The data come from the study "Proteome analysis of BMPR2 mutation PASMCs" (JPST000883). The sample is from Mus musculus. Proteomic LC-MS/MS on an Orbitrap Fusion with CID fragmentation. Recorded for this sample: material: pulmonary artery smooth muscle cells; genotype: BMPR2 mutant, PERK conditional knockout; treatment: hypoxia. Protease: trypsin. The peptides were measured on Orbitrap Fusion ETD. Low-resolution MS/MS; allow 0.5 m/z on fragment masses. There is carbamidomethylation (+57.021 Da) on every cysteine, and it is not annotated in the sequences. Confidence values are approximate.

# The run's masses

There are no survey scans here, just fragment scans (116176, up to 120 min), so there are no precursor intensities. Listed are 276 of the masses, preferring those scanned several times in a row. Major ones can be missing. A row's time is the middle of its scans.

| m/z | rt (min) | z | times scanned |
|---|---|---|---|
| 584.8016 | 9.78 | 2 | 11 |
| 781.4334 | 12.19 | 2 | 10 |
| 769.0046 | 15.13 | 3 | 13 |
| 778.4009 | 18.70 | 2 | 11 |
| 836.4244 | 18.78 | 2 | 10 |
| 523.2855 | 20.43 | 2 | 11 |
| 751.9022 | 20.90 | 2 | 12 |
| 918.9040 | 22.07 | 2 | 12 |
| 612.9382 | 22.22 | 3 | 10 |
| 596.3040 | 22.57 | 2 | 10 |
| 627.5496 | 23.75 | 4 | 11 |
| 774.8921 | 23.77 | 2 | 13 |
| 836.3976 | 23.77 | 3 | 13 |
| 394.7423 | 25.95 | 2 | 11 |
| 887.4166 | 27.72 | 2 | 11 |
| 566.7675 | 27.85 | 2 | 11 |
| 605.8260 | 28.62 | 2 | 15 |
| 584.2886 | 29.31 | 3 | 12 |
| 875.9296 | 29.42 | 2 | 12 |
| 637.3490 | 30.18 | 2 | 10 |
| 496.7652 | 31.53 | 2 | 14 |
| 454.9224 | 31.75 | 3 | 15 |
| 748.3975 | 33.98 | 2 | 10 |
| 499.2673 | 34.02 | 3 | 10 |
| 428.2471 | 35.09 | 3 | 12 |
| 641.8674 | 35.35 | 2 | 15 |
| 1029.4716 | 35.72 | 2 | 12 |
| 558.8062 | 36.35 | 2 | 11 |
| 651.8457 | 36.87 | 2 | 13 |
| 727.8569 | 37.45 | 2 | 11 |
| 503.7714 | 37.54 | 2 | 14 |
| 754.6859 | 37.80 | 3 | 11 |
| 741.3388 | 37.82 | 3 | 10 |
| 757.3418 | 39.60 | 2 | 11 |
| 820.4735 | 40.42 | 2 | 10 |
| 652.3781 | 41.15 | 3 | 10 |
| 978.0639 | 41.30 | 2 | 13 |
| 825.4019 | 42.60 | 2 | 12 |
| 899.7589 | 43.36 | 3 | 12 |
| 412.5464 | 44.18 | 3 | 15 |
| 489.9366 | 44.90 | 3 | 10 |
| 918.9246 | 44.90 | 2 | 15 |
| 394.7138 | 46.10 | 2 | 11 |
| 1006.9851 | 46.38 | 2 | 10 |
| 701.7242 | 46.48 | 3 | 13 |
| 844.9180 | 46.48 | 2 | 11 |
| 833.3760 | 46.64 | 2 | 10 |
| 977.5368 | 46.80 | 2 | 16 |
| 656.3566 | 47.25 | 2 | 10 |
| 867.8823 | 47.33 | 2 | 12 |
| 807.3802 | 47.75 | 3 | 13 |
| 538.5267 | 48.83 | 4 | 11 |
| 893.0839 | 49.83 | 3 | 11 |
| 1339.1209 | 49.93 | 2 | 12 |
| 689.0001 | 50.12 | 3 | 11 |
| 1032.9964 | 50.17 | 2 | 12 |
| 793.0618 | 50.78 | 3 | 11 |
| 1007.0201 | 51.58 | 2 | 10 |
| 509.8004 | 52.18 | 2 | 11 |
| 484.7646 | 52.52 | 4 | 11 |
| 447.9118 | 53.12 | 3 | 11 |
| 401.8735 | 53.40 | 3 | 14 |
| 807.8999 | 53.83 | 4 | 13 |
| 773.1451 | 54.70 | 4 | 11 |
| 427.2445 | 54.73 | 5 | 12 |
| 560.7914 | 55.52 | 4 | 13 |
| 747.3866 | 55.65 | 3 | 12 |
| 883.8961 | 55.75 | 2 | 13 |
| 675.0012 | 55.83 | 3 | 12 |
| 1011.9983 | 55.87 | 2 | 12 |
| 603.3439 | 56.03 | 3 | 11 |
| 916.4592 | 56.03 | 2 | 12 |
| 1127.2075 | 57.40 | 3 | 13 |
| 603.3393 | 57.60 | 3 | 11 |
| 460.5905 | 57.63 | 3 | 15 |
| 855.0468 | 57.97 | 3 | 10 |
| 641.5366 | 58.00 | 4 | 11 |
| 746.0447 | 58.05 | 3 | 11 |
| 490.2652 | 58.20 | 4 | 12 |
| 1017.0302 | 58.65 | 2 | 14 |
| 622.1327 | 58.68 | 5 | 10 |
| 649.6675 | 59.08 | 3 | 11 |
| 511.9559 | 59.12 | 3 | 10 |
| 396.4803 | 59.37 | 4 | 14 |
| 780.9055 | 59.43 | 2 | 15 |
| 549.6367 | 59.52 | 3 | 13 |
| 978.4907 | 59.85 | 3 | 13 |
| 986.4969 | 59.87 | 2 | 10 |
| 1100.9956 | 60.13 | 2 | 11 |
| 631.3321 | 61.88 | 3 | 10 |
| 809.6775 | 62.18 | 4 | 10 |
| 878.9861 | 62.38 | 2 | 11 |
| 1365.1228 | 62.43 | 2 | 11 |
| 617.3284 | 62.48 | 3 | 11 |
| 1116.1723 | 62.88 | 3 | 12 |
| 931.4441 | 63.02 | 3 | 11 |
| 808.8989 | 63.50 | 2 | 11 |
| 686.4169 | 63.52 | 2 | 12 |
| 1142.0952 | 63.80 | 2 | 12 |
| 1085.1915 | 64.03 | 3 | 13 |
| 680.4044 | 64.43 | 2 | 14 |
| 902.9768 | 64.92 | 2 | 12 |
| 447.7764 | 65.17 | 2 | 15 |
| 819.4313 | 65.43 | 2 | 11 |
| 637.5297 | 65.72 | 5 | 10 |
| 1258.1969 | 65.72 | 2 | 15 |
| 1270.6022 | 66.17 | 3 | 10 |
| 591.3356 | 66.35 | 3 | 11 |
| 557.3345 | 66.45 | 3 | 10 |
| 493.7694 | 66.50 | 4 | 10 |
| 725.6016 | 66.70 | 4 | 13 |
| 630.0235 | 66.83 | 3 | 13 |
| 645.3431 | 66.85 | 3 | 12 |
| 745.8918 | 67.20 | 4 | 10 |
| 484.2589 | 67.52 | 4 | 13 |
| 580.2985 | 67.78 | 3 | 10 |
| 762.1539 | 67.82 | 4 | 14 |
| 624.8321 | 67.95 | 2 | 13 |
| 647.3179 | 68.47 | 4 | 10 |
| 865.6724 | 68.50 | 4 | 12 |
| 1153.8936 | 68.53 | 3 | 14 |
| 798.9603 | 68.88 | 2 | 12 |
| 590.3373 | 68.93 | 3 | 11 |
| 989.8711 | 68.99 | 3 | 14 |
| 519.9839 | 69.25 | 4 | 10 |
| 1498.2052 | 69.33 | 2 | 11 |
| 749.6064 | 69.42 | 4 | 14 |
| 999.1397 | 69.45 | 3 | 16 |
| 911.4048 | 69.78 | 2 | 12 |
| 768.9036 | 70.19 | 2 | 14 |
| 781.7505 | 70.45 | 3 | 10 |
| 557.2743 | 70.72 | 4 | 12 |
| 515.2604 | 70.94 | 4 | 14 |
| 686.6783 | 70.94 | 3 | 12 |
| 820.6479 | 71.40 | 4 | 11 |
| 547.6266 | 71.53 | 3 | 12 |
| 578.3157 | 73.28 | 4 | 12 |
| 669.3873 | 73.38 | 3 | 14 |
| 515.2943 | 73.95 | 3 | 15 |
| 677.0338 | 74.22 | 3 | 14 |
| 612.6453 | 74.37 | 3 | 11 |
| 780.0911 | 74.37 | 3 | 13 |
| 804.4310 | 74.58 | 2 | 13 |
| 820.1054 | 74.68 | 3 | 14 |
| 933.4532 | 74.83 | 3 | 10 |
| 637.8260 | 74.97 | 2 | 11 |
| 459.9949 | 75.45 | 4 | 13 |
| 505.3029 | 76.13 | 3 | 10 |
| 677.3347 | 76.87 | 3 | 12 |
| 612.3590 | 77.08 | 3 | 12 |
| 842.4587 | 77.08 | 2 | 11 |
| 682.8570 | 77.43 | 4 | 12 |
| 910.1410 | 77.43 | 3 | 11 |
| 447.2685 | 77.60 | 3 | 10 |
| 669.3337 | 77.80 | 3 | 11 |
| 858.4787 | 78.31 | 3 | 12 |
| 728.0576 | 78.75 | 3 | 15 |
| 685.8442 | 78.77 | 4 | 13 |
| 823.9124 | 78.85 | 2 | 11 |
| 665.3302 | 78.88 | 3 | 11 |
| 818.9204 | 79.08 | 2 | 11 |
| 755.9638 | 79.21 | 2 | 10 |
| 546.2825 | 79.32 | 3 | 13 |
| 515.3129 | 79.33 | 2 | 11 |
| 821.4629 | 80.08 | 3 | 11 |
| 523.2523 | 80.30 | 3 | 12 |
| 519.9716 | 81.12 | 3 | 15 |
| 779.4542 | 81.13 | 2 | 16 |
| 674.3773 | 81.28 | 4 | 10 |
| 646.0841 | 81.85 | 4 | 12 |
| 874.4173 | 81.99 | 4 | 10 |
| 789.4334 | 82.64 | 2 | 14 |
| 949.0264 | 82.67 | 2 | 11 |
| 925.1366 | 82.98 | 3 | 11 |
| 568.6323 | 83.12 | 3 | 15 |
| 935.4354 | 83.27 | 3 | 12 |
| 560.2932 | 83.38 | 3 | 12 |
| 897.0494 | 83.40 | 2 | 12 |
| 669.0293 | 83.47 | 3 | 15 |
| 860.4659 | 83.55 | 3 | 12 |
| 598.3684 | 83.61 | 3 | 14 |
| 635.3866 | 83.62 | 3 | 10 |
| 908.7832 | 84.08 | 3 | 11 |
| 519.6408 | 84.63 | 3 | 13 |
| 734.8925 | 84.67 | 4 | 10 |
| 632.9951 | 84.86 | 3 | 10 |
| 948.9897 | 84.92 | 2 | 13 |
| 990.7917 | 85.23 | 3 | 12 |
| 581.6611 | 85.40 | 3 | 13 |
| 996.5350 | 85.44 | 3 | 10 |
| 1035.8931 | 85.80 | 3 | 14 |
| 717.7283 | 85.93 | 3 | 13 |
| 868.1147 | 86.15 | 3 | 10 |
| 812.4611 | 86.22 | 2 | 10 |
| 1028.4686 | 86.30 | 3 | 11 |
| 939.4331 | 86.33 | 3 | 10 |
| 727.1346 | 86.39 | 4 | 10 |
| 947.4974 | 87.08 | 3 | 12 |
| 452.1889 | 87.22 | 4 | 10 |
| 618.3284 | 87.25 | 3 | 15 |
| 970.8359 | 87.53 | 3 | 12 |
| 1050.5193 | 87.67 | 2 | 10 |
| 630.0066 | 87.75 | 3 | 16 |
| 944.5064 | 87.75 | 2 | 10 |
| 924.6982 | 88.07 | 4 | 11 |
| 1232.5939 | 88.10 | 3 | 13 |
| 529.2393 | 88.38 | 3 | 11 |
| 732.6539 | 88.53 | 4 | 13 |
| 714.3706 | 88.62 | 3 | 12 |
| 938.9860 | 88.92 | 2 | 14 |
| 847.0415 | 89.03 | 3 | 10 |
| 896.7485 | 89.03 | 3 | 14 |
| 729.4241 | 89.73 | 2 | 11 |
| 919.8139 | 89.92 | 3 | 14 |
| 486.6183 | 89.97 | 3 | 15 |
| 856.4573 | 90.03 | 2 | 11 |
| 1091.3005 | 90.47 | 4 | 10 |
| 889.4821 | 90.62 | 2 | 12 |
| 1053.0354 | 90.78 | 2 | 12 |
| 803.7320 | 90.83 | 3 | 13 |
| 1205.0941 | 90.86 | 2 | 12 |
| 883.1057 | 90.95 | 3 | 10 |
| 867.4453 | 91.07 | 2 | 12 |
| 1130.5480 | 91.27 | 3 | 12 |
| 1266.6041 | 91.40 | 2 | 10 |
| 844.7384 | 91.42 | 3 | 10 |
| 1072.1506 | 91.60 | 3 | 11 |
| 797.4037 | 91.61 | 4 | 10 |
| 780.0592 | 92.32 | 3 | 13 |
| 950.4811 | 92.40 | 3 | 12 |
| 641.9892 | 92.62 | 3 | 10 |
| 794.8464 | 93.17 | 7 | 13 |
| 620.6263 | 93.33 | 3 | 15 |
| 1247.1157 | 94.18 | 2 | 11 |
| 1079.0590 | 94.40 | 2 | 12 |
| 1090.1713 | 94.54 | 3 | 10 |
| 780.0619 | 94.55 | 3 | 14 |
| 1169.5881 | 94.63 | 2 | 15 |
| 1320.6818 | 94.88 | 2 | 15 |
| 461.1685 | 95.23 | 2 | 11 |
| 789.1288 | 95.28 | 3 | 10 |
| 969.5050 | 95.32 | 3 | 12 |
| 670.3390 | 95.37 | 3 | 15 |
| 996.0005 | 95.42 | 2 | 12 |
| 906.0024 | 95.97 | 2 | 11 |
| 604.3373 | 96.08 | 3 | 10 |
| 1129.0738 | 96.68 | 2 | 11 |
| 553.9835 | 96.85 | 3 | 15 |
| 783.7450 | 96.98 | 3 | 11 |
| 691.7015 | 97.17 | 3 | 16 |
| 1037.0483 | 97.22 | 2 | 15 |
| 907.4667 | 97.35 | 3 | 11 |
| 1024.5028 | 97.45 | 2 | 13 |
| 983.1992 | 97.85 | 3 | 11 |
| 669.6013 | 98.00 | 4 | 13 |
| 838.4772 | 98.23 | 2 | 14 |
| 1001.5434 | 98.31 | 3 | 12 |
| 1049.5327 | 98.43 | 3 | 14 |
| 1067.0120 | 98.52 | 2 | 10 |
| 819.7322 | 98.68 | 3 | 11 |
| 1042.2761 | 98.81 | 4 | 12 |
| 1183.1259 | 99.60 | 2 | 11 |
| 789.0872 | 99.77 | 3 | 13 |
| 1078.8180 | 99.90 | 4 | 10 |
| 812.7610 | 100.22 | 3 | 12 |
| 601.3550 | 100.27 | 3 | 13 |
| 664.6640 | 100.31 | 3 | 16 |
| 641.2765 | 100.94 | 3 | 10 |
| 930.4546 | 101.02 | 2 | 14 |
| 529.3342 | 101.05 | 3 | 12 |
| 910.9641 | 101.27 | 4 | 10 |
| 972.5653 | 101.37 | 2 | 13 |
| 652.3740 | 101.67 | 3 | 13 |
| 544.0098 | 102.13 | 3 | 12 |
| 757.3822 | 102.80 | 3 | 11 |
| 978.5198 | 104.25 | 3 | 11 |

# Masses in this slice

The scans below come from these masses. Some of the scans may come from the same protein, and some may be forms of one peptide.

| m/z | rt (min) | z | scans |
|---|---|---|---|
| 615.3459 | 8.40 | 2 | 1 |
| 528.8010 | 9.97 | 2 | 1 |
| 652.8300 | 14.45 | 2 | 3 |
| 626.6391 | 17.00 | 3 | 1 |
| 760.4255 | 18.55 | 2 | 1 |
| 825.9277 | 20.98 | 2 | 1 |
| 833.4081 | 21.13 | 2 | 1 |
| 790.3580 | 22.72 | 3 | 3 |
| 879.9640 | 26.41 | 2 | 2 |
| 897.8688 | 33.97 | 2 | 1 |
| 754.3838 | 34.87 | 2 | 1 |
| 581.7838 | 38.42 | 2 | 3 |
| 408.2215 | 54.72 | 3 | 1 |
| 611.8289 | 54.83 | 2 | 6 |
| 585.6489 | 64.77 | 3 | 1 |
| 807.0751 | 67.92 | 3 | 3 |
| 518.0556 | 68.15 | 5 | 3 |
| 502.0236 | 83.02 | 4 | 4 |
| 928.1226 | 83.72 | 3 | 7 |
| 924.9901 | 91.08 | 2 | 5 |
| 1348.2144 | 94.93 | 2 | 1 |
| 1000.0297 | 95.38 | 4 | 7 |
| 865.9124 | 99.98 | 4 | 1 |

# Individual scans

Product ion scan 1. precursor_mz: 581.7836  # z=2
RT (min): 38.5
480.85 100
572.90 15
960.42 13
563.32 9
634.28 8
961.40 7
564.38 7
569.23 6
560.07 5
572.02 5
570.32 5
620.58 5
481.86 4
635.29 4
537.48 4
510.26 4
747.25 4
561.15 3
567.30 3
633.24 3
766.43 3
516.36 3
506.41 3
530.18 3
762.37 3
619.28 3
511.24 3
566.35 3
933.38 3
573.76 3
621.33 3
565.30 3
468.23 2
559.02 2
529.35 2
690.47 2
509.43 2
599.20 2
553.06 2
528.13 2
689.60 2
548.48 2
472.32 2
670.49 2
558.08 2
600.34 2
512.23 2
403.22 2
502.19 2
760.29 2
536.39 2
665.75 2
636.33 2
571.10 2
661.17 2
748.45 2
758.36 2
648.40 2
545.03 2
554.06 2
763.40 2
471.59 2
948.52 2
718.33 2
Putative IDs:
* MAPTEMVIDR (0.99)
What each peak is:
* 480.85 = y8 2+
* 572.90 = parent-H2O 2+
* 960.42 = y8
* 961.40 = y8 isotope
* 530.18 = b5
* 762.37 = y6
* 403.22 = y3
* 763.40 = y6 isotope

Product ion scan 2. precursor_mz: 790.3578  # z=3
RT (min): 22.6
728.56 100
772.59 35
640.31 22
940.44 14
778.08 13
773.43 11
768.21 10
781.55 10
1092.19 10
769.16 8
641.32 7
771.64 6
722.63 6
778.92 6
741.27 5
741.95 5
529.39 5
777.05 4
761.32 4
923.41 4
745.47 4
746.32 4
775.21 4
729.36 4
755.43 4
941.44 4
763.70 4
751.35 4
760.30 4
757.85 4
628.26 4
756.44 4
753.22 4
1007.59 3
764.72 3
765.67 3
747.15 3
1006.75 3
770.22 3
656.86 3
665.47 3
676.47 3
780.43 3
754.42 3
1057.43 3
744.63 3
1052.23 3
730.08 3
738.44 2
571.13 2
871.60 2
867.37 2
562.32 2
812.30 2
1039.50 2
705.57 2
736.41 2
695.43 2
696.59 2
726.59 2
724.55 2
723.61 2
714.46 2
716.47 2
Putative IDs:
* SAGDASHEGGGAEDAAGPRDAEITK (0.90)
What each peak is:
* 940.44 = b21 2+
* 676.47 = y6
* 812.30 = b9

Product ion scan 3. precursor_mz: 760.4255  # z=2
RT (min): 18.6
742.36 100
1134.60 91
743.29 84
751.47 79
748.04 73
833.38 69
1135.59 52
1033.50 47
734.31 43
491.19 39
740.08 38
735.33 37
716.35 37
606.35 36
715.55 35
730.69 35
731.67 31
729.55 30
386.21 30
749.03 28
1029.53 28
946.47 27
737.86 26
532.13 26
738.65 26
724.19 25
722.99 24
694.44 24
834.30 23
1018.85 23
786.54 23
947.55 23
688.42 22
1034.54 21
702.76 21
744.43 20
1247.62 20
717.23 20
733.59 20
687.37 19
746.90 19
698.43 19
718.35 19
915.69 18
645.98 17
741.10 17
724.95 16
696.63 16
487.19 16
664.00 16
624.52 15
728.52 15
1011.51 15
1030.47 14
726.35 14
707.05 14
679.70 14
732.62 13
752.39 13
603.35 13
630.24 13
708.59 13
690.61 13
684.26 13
Putative IDs:
* SGKITSIVKDSSAAR (0.99)
What each peak is:
* 1134.60 = y11
* 751.47 = parent-H2O 2+
* 833.38 = y8
* 1135.59 = y11 isotope
* 1033.50 = y10
* 734.31 = y7
* 491.19 = y5
* 606.35 = y6
* 386.21 = b4
* 1029.53 = b10
* 946.47 = y9
* 834.30 = y8 isotope
* 786.54 = b8
* 688.42 = y13 2+
* 1034.54 = y10 isotope
* 1247.62 = y12
* 687.37 = b7
* 487.19 = b5
* 624.52 = y12 2+
* 1011.51 = b10-H2O
* 1030.47 = b10 isotope

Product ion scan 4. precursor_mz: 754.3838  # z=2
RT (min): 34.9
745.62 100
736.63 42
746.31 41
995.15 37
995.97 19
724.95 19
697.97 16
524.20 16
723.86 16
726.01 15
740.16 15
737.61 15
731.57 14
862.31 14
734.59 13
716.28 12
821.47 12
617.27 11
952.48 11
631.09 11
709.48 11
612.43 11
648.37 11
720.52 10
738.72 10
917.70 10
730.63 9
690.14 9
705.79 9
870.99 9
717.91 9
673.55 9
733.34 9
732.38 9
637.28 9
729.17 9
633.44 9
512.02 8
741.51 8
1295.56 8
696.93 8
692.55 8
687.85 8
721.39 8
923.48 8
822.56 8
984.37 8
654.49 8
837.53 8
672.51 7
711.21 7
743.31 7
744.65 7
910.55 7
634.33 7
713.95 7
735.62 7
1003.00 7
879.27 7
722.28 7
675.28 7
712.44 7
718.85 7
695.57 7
Putative IDs:
* QIQDAMGFKVNEK (0.99)
What each peak is:
* 745.62 = parent-H2O 2+
* 746.31 = parent-NH3 2+
* 821.47 = y7
* 617.27 = y5
* 952.48 = y8
* 822.56 = y7 isotope

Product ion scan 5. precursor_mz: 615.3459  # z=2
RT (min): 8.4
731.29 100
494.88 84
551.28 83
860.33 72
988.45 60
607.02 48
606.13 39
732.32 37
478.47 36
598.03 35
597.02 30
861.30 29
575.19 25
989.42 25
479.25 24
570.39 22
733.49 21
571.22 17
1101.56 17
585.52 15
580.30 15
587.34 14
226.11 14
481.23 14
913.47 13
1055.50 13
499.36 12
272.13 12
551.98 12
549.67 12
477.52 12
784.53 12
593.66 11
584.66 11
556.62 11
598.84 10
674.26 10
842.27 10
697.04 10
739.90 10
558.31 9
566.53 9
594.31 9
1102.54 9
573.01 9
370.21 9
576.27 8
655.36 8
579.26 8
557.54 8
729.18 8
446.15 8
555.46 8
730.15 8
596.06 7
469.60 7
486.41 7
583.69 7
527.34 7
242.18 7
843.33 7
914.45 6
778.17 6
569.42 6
Putative IDs:
* KIKEGVEEAAR (0.99)
What each peak is:
* 731.29 = y7
* 494.88 = y9 2+
* 551.28 = y10 2+
* 860.33 = y8
* 988.45 = y9
* 606.13 = parent-H2O 2+
* 732.32 = y7 isotope
* 861.30 = y8 isotope
* 575.19 = y5
* 989.42 = y9 isotope
* 1101.56 = y10
* 481.23 = b4-H2O
* 913.47 = b8
* 1055.50 = b10
* 499.36 = b4
* 784.53 = b7
* 674.26 = y6
* 1102.54 = y10 isotope
* 370.21 = b3
* 576.27 = y5 isotope
* 655.36 = b6
* 446.15 = y4
* 242.18 = b2
* 914.45 = b8 isotope

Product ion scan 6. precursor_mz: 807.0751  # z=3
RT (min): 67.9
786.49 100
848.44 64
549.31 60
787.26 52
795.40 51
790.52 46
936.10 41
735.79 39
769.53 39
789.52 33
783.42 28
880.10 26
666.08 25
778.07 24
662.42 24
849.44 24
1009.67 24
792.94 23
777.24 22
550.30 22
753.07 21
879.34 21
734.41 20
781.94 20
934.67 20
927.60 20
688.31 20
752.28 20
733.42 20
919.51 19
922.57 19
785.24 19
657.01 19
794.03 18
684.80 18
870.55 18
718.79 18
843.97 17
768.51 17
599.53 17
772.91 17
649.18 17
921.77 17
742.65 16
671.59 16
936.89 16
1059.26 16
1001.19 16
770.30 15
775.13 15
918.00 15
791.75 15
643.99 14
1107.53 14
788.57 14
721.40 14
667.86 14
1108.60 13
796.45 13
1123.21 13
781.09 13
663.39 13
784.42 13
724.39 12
Putative IDs:
* ELMGPWNKNEISTADAIFVQR (0.99)
What each peak is:
* 786.49 = b14 2+
* 848.44 = y7
* 549.31 = y4
* 936.10 = b17 2+
* 662.42 = y5
* 849.44 = y7 isotope
* 1009.67 = b18 2+
* 550.30 = y4 isotope
* 879.34 = b16 2+
* 733.42 = y6
* 919.51 = y8
* 657.01 = b11 2+
* 843.97 = b15 2+
* 1059.26 = b19 2+
* 1107.53 = y10
* 1123.21 = b20 2+
* 663.39 = y5 isotope

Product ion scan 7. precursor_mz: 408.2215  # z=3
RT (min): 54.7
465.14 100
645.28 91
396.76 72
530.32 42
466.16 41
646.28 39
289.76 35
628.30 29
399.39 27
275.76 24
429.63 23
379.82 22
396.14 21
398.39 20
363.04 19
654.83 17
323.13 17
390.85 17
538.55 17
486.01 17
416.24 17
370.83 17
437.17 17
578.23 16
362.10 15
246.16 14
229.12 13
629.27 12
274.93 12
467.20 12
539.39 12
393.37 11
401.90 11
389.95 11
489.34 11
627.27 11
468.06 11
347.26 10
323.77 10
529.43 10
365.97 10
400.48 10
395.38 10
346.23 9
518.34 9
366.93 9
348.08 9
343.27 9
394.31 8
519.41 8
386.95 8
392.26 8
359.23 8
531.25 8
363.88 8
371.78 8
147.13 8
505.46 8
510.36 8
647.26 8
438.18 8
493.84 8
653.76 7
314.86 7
Putative IDs:
* FSMVIDNGIVK (0.99)
What each peak is:
* 465.14 = b4
* 645.28 = y6
* 530.32 = y5
* 466.16 = b4 isotope
* 646.28 = y6 isotope
* 289.76 = b5 2+
* 379.82 = y7 2+
* 323.13 = y6 2+
* 416.24 = y4
* 437.17 = a4
* 578.23 = b5
* 246.16 = y2
* 229.12 = y2-NH3
* 489.34 = b9 2+
* 347.26 = b6 2+
* 359.23 = y3
* 531.25 = y5 isotope
* 147.13 = y1

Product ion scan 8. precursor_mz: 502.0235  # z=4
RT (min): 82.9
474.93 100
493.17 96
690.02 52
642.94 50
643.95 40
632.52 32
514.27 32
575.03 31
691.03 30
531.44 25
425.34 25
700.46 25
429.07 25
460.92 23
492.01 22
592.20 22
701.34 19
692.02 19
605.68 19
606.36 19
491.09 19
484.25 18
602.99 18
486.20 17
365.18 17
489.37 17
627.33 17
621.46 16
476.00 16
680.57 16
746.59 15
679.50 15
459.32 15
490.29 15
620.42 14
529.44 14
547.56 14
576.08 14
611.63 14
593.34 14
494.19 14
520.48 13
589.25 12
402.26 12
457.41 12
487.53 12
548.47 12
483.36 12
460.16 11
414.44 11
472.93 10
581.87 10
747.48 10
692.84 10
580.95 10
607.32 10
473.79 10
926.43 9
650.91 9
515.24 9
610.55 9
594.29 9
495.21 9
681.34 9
Putative IDs:
* ATDLLLDDSLVSLFGNRR (0.90)
What each peak is:
* 474.93 = y8 2+
* 690.02 = y12 2+
* 632.52 = y11 2+
* 514.27 = b5
* 575.03 = y10 2+
* 531.44 = y9 2+
* 627.33 = b6
* 746.59 = y13 2+
* 529.44 = b10 2+
* 472.93 = b9 2+
* 515.24 = b5 isotope

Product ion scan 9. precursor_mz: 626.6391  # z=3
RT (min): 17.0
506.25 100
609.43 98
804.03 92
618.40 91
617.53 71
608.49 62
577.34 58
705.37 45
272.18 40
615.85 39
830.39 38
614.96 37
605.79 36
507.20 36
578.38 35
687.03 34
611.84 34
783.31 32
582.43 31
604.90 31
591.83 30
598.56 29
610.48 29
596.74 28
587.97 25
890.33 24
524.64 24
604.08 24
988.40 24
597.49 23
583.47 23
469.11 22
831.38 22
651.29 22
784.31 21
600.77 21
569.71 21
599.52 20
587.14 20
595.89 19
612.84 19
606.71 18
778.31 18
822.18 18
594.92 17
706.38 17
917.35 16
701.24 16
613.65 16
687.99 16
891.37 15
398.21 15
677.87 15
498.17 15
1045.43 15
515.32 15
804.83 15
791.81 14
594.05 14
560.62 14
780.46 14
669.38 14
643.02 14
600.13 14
Putative IDs:
* TRQEWESAGQQAPHPR (0.99)
What each peak is:
* 506.25 = y4
* 804.03 = b14 2+
* 577.34 = y5
* 705.37 = y6
* 272.18 = y2
* 830.39 = b6
* 507.20 = y4 isotope
* 687.03 = b12 2+
* 988.40 = b8
* 831.38 = b6 isotope
* 651.29 = b11 2+
* 706.38 = y6 isotope
* 917.35 = b7
* 677.87 = b12-H2O 2+
* 1045.43 = b9
* 515.32 = b4

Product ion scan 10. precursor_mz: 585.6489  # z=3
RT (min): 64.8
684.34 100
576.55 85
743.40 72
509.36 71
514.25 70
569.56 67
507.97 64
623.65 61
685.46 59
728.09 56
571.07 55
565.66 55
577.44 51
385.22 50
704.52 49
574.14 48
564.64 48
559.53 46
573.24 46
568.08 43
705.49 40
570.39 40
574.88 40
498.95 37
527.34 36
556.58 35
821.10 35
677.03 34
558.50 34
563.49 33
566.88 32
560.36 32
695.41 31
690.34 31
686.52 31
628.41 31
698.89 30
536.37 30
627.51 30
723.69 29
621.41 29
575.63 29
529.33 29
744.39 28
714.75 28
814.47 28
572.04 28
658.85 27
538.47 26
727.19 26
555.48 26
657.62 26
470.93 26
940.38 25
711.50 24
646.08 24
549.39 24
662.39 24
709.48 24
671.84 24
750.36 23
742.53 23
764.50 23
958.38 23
Putative IDs:
* AALGDLAGDSSLGLEPLR (0.90)
What each peak is:
* 684.34 = y6
* 514.25 = y4
* 385.22 = y3
* 564.64 = b13 2+
* 536.37 = b12 2+
* 627.51 = y5
* 621.41 = b14 2+
* 470.93 = b11-H2O 2+
* 940.38 = b11-H2O
* 750.36 = y15 2+
* 958.38 = b11

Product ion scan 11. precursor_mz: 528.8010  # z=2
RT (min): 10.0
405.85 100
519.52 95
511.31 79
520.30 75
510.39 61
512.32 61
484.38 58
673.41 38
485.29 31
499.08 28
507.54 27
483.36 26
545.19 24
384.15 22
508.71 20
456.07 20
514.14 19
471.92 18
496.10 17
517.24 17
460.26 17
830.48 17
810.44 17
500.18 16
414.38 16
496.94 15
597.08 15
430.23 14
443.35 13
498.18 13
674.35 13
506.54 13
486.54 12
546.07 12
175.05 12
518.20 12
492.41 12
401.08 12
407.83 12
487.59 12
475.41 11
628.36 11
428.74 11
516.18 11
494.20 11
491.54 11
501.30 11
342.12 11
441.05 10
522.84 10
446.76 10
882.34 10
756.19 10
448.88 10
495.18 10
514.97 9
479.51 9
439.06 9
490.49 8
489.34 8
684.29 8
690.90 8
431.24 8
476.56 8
Putative IDs:
* FVHKDLAAR (0.99)
What each peak is:
* 405.85 = y7 2+
* 519.52 = parent-H2O 2+
* 673.41 = y6
* 545.19 = y5
* 384.15 = b3
* 810.44 = y7
* 430.23 = y4
* 674.35 = y6 isotope
* 175.05 = y1

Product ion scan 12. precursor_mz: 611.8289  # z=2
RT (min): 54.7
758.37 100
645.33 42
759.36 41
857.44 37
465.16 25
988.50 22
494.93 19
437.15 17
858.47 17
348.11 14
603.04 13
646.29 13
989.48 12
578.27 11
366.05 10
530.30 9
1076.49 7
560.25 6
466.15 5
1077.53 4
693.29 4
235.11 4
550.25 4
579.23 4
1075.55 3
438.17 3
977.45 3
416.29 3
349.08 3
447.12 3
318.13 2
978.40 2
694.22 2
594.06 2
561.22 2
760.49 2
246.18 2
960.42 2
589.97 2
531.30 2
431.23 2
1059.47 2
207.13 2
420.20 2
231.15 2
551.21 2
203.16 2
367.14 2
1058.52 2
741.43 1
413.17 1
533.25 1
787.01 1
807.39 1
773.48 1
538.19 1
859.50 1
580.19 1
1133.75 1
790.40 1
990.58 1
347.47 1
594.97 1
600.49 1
Same neutral mass as scan 7, in a different charge state and at about the same time. Recurring here: that scan's b4, b5, y2, y4, y5 and y6.
Putative IDs:
* FSMVIDNGIVK (0.99)
What each peak is:
* 758.37 = y7
* 645.33 = y6
* 759.36 = y7 isotope
* 857.44 = y8
* 465.16 = b4
* 988.50 = y9
* 494.93 = y9 2+
* 437.15 = a4
* 858.47 = y8 isotope
* 348.11 = b3-H2O
* 603.04 = parent-H2O 2+
* 646.29 = y6 isotope
* 989.48 = y9 isotope
* 578.27 = b5
* 366.05 = b3
* 530.30 = y5
* 1076.49 = b10
* 560.25 = b5-H2O
* 466.15 = b4 isotope
* 1077.53 = b10 isotope
* 693.29 = b6
* 235.11 = b2
* 550.25 = a5
* 579.23 = b5 isotope
* 1075.55 = y10
* 977.45 = b9
* 416.29 = y4
* 447.12 = b4-H2O
* 694.22 = b6 isotope
* 561.22 = b5-H2O isotope
* 246.18 = y2
* 531.30 = y5 isotope
* 367.14 = b3 isotope

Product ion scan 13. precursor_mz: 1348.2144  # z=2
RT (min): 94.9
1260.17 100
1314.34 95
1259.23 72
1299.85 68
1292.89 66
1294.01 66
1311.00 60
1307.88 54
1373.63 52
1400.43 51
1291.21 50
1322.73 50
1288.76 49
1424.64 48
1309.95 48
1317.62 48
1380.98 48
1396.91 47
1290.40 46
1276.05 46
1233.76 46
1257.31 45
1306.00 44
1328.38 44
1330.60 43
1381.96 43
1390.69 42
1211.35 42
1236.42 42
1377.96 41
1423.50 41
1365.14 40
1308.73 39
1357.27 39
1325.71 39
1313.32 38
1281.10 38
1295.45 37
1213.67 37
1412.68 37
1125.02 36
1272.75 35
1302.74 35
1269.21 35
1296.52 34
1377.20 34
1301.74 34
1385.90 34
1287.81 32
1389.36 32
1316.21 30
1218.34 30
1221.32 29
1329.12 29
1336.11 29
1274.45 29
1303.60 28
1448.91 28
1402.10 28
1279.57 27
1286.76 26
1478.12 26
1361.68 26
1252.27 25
Putative IDs: unidentified

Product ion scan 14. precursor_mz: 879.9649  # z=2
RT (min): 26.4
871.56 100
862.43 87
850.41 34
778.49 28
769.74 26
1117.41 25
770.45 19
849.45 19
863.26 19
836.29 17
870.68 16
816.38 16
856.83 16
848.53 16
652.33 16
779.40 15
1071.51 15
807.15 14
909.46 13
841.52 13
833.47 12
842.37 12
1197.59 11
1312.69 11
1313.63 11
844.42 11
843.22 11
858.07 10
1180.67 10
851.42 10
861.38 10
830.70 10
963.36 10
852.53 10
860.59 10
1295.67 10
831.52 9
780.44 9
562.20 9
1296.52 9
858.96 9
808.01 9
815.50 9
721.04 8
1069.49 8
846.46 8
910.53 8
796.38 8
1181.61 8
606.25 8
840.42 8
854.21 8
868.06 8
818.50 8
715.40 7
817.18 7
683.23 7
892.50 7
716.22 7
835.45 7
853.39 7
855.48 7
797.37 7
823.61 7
Putative IDs:
* QGIREVILCKDQDGK (0.99)
What each peak is:
* 850.41 = y7
* 909.46 = b8
* 1197.59 = b10
* 1312.69 = b11
* 1313.63 = b11 isotope
* 1180.67 = b10-NH3
* 851.42 = y7 isotope
* 963.36 = y8
* 1295.67 = b11-NH3
* 562.20 = y5
* 1296.52 = b11-NH3 isotope
* 1069.49 = b9
* 910.53 = b8 isotope
* 796.38 = b7
* 1181.61 = b10-NH3 isotope
* 683.23 = b6
* 892.50 = b8-NH3

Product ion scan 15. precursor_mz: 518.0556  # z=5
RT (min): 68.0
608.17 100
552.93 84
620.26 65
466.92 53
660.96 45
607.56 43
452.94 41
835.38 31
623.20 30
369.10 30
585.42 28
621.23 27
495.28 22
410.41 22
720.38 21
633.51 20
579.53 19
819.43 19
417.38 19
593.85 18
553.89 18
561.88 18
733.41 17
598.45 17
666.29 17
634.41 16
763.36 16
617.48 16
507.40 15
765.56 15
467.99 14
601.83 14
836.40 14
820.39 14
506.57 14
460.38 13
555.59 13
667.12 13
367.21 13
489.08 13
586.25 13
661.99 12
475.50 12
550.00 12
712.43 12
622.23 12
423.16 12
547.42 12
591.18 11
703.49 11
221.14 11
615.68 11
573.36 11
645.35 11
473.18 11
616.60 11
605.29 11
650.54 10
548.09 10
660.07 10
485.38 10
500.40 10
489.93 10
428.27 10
Putative IDs:
* TNVLYELAQYASEPSEQEHLHK (0.90)
What each peak is:
* 552.93 = y9 2+
* 660.96 = y11 2+
* 452.94 = b8 2+
* 623.20 = y16 3+
* 720.38 = b6
* 591.18 = b5
* 428.27 = b4

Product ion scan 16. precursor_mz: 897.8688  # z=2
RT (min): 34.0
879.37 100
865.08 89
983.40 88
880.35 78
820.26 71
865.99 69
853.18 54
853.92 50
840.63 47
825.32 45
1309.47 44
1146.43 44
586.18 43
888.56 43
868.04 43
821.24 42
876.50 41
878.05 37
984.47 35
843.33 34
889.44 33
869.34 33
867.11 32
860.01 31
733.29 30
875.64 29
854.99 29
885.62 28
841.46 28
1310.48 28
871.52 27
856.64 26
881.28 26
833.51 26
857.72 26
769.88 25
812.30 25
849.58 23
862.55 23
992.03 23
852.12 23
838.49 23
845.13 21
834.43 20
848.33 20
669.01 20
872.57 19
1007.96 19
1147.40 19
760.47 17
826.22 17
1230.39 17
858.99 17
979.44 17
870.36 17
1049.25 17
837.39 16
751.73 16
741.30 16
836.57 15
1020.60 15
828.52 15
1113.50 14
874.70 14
Putative IDs:
* GAQGGDYYYSFGGCHR (0.99)
What each peak is:
* 983.40 = y8
* 820.26 = y7
* 1309.47 = y10
* 1146.43 = y9
* 586.18 = y5
* 888.56 = parent-H2O 2+
* 821.24 = y7 isotope
* 984.47 = y8 isotope
* 869.34 = y15 2+
* 733.29 = y6
* 1310.48 = y10 isotope
* 769.88 = y13 2+
* 812.30 = b8
* 1147.40 = y9 isotope
* 741.30 = y12 2+

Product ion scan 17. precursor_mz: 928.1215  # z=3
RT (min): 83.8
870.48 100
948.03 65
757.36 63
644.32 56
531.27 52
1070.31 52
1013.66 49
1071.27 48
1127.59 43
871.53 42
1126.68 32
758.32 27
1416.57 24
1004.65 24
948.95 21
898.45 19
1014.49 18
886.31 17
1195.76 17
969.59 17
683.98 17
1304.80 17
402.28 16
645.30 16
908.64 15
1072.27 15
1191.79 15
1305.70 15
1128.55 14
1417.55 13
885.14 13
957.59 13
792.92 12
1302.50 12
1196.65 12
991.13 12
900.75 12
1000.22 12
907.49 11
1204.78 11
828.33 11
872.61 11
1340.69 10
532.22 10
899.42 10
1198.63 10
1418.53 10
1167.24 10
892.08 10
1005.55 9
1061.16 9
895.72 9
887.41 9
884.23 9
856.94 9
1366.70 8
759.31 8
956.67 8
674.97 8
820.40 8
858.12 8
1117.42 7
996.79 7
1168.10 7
Putative IDs:
* DCVGPEVENACANPAAGTVILLENLR (0.99)
What each peak is:
* 870.48 = y7
* 948.03 = b19-H2O 2+
* 644.32 = y5
* 531.27 = y4
* 1070.31 = b21 2+
* 1013.66 = y19 2+ or b20 2+
* 1127.59 = y10
* 871.53 = y7 isotope
* 1126.68 = b22 2+
* 1416.57 = b13
* 1004.65 = b20-H2O 2+ or y19-H2O 2+
* 898.45 = b18-H2O 2+
* 886.31 = b8
* 1195.76 = y23-H2O 2+
* 969.59 = y8
* 683.98 = y13 2+
* 1304.80 = b25 2+
* 402.28 = y3
* 645.30 = y5 isotope
* 1128.55 = y10 isotope
* 1417.55 = b13 isotope
* 792.92 = b15 2+
* 1302.50 = b12
* 1000.22 = b9
* 907.49 = b18 2+
* 1204.78 = y23 2+
* 828.33 = b16 2+
* 532.22 = y4 isotope
* 1198.63 = y11
* 1167.24 = y22-H2O 2+
* 892.08 = y17 2+
* 1061.16 = b21-H2O 2+
* 887.41 = b8 isotope
* 856.94 = b17 2+ or y16 2+
* 1366.70 = y13
* 674.97 = y13-H2O 2+
* 1117.42 = b22-H2O 2+

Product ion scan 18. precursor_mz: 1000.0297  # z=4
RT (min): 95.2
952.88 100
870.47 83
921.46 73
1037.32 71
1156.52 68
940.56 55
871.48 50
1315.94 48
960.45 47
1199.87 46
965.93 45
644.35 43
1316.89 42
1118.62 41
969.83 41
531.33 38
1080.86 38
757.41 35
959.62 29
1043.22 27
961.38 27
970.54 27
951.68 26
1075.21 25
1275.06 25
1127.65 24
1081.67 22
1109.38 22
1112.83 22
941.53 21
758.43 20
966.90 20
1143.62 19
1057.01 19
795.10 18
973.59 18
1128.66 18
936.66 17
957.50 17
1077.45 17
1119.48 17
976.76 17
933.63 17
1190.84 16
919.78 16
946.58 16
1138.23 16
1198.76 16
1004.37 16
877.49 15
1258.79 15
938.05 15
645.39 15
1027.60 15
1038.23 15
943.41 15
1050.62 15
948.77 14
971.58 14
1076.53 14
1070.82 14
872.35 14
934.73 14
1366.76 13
Putative IDs:
* SLLGKDVLFLKDCVGPEVENACANPAAGTVILLENLR with an M+1 precursor (0.85)
* something else (0.15)
What each peak is:
* 870.47 = y7
* 871.48 = y7 isotope
* 1315.94 = b24 2+
* 644.35 = y5
* 1118.62 = b32 3+ or y21-H2O 2+
* 969.83 = y8
* 531.33 = y4
* 1080.86 = b31 3+
* 757.41 = y6
* 1127.65 = y10 or y21 2+
* 758.43 = y6 isotope
* 795.10 = b14 2+
* 973.59 = b9
* 936.66 = b17 2+
* 1198.76 = y11
* 1258.79 = b23 2+
* 645.39 = y5 isotope
* 1050.62 = b19 2+
* 1070.82 = y9
* 1366.76 = y13

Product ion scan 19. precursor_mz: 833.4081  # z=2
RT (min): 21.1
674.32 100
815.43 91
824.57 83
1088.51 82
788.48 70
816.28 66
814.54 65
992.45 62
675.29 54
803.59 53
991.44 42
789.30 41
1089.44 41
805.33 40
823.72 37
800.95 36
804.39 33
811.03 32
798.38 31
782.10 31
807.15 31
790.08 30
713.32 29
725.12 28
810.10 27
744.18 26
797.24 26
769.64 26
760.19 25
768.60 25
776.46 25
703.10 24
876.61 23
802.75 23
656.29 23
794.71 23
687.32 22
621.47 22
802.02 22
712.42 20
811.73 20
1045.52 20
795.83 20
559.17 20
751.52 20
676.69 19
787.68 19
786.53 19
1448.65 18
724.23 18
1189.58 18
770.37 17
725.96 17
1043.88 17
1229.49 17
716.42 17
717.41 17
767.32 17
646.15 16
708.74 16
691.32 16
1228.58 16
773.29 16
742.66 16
Putative IDs:
* NFTNTPDESTKNLGK (0.99)
What each peak is:
* 824.57 = parent-H2O 2+
* 1088.51 = y10
* 991.44 = y9
* 1089.44 = y10 isotope
* 776.46 = y14 2+
* 703.10 = y13 2+
* 876.61 = y8
* 559.17 = y5
* 1189.58 = y11
* 773.29 = b7-NH3

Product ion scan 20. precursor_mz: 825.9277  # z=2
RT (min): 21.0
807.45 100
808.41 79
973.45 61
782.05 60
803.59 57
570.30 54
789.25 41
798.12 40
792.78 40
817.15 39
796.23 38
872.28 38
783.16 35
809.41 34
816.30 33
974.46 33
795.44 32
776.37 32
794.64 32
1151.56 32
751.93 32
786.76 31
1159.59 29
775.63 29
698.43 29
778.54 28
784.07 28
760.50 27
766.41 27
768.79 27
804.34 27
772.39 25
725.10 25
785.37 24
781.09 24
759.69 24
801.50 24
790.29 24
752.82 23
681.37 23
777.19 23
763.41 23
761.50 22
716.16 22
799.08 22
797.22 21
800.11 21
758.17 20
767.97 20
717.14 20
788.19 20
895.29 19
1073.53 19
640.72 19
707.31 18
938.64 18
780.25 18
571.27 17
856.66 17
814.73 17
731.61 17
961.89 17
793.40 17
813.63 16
Putative IDs:
* AMSTTSVTSSQPGKLR (0.99)
What each peak is:
* 973.45 = y9
* 570.30 = y5
* 817.15 = parent-H2O 2+
* 872.28 = y8
* 974.46 = y9 isotope
* 1159.59 = y11
* 698.43 = y6
* 785.37 = y7
* 681.37 = y6-NH3 or y13 2+
* 571.27 = y5 isotope

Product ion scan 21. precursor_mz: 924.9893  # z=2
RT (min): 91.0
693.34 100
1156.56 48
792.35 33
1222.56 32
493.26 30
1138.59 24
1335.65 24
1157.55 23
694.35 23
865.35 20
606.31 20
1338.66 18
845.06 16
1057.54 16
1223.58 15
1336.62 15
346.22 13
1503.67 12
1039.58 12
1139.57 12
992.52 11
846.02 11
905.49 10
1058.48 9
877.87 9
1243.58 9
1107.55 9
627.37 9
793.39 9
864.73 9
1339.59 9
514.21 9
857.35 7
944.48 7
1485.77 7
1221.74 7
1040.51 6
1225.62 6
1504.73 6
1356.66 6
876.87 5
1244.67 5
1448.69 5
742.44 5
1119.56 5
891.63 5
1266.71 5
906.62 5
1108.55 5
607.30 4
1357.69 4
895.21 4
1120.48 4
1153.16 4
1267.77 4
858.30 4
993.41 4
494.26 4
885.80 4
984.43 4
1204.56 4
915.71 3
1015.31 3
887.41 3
Putative IDs:
* ATDLLLDDSLVSLFGNR (0.99)
What each peak is:
* 693.34 = y6
* 1156.56 = b11
* 792.35 = y7
* 1222.56 = y11
* 493.26 = y4
* 1138.59 = b11-H2O
* 1335.65 = y12
* 1157.55 = b11 isotope
* 694.35 = y6 isotope
* 606.31 = y5
* 1338.66 = b13-H2O
* 1057.54 = b10
* 1223.58 = y11 isotope
* 1336.62 = y12 isotope
* 346.22 = y3
* 1503.67 = b14
* 1039.58 = b10-H2O
* 1139.57 = b11-H2O isotope
* 992.52 = y9
* 905.49 = y8
* 1058.48 = b10 isotope
* 1243.58 = b12
* 1107.55 = y10
* 627.37 = b6
* 793.39 = y7 isotope
* 1339.59 = b13-H2O isotope
* 514.21 = b5
* 857.35 = b8
* 944.48 = b9
* 1485.77 = b14-H2O
* 1225.62 = b12-H2O
* 1504.73 = b14 isotope
* 1356.66 = b13
* 1244.67 = b12 isotope
* 1448.69 = y13
* 742.44 = b7
* 906.62 = y8 isotope
* 1108.55 = y10 isotope
* 607.30 = y5 isotope
* 1357.69 = b13 isotope
* 858.30 = b8 isotope
* 993.41 = y9 isotope
* 494.26 = y4 isotope
* 1204.56 = y11-H2O
* 887.41 = y8-H2O

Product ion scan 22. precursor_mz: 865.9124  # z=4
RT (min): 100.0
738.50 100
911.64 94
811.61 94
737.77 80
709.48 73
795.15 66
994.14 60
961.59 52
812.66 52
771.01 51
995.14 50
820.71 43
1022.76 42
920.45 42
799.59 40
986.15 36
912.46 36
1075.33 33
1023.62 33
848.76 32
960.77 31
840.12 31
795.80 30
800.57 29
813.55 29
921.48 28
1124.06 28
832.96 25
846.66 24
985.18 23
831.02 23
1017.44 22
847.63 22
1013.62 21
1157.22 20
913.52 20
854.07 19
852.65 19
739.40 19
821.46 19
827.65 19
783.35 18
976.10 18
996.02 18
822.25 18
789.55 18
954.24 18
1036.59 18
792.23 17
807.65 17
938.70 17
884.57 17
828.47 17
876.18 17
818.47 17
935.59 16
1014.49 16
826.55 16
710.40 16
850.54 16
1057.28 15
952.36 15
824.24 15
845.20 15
Putative IDs:
* NMAKDVQNTFYDIVAEFGPMEHTQAVDYVK (0.90)
What each peak is:
* 911.64 = y16 2+
* 994.14 = b17 2+
* 771.01 = b13 2+
* 820.71 = y21 3+ or b14 2+
* 1022.76 = b18 2+
* 920.45 = b16 2+
* 1075.33 = y19 2+
* 960.77 = y17 2+
* 1017.44 = y18 2+
* 876.18 = y15 2+

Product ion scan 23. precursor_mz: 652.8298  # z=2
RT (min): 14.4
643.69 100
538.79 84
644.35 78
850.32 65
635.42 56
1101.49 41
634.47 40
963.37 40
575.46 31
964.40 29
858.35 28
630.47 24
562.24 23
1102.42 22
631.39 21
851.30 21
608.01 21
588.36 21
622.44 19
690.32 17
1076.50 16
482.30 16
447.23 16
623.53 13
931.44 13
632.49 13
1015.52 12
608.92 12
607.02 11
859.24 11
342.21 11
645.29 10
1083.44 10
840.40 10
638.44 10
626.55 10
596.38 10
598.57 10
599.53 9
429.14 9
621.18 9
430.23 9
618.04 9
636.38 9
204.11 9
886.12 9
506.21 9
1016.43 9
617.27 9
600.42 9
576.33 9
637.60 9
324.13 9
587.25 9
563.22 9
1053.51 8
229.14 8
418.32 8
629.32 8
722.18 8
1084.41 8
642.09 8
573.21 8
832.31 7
Relative to scan 14, this peptide measures about 454.27 Da lighter. The peaks in common include scan 14's y5, y7 and y8. Shifted by that mass: scan 14's b6 to 229.14 (b2 here), b7 to 342.21 (b3 here), b11 to 858.35 (b7 here).
Putative IDs:
* EVILCKDQDGK (0.99)
What each peak is:
* 643.69 = parent-H2O 2+
* 538.79 = y9 2+
* 850.32 = y7
* 1101.49 = b9
* 963.37 = y8
* 964.40 = y8 isotope
* 858.35 = b7
* 562.24 = y5
* 1102.42 = b9 isotope
* 851.30 = y7 isotope
* 588.36 = y10 2+
* 690.32 = y6
* 1076.50 = y9
* 482.30 = y8 2+
* 447.23 = y4
* 859.24 = b7 isotope
* 342.21 = b3
* 1083.44 = b9-H2O
* 840.40 = b7-H2O
* 429.14 = y4-H2O
* 204.11 = y2
* 324.13 = b3-H2O
* 587.25 = a5
* 563.22 = y5 isotope
* 229.14 = b2
* 832.31 = y7-H2O

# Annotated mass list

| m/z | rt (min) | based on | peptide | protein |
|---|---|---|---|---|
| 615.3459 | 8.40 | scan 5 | KIKEGVEEAAR | Timm44 |
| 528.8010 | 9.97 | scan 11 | FVHKDLAAR | Ptk7 (or a close relative) |
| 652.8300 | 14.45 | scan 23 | EVILCKDQDGK | Sdcbp |
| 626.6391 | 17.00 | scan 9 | TRQEWESAGQQAPHPR | Dbnl |
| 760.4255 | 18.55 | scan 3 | SGKITSIVKDSSAAR | Sdcbp |
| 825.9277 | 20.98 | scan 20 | AMSTTSVTSSQPGKLR | Dbnl |
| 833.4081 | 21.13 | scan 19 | NFTNTPDESTKNLGK | Impact |
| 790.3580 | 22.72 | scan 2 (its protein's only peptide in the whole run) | SAGDASHEGGGAEDAAGPRDAEITK | Fmn2 (rests on one peptide) |
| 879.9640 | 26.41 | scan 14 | QGIREVILCKDQDGK | Sdcbp |
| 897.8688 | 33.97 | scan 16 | GAQGGDYYYSFGGCHR | Srxn1 |
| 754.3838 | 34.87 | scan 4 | QIQDAMGFKVNEK | Serpine1 |
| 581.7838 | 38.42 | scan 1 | MAPTEMVIDR | Serpine1 |
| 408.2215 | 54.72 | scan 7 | FSMVIDNGIVK | Prdx5 |
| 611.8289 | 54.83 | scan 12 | FSMVIDNGIVK | Prdx5 |
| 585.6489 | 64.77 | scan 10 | AALGDLAGDSSLGLEPLR | Rnf130 |
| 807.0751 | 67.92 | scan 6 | ELMGPWNKNEISTADAIFVQR | Serpine1 |
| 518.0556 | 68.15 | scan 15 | TNVLYELAQYASEPSEQEHLHK | Por |
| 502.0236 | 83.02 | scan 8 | ATDLLLDDSLVSLFGNRR | Prdx5 |
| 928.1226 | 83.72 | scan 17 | DCVGPEVENACANPAAGTVILLENLR | Pgk1 |
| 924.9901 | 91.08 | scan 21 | ATDLLLDDSLVSLFGNR | Prdx5 |
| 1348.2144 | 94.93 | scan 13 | unknown | - |
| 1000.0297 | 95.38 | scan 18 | SLLGKDVLFLKDCVGPEVENACANPAAGTVILLENLR with an M+1 precursor | Pgk1 |
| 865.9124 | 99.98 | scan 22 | NMAKDVQNTFYDIVAEFGPMEHTQAVDYVK | Por |

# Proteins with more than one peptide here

- Scans 1, 4 and 6: 3 peptides of Plasminogen activator inhibitor 1 (Serpine1, P22777). These scans cover residues 80-92, 104-124 and 370-379 of its 402 residues.
- Scans 3, 14 and 23: 3 peptides of Syntenin-1 (Sdcbp, O08992). These scans cover residues 111-125 and 216-230 of its 299 residues.
- Scans 7, 8, 12 and 21: 3 peptides of Peroxiredoxin-5, mitochondrial (Prdx5, P99029). These scans cover residues 156-173 and 177-187 of its 210 residues.
- Scans 9 and 20: 2 peptides of Drebrin-like protein (Dbnl, Q62418). These scans cover residues 251-266 and 275-290 of its 436 residues.
- Scans 15 and 22: 2 peptides of NADPH--cytochrome P450 reductase (Por, P37040). These scans cover residues 383-404 and 635-664 of its 678 residues.
- Scans 17 and 18: 2 peptides of Phosphoglycerate kinase 1 (Pgk1, P09411). These scans cover residues 87-123 of its 417 residues.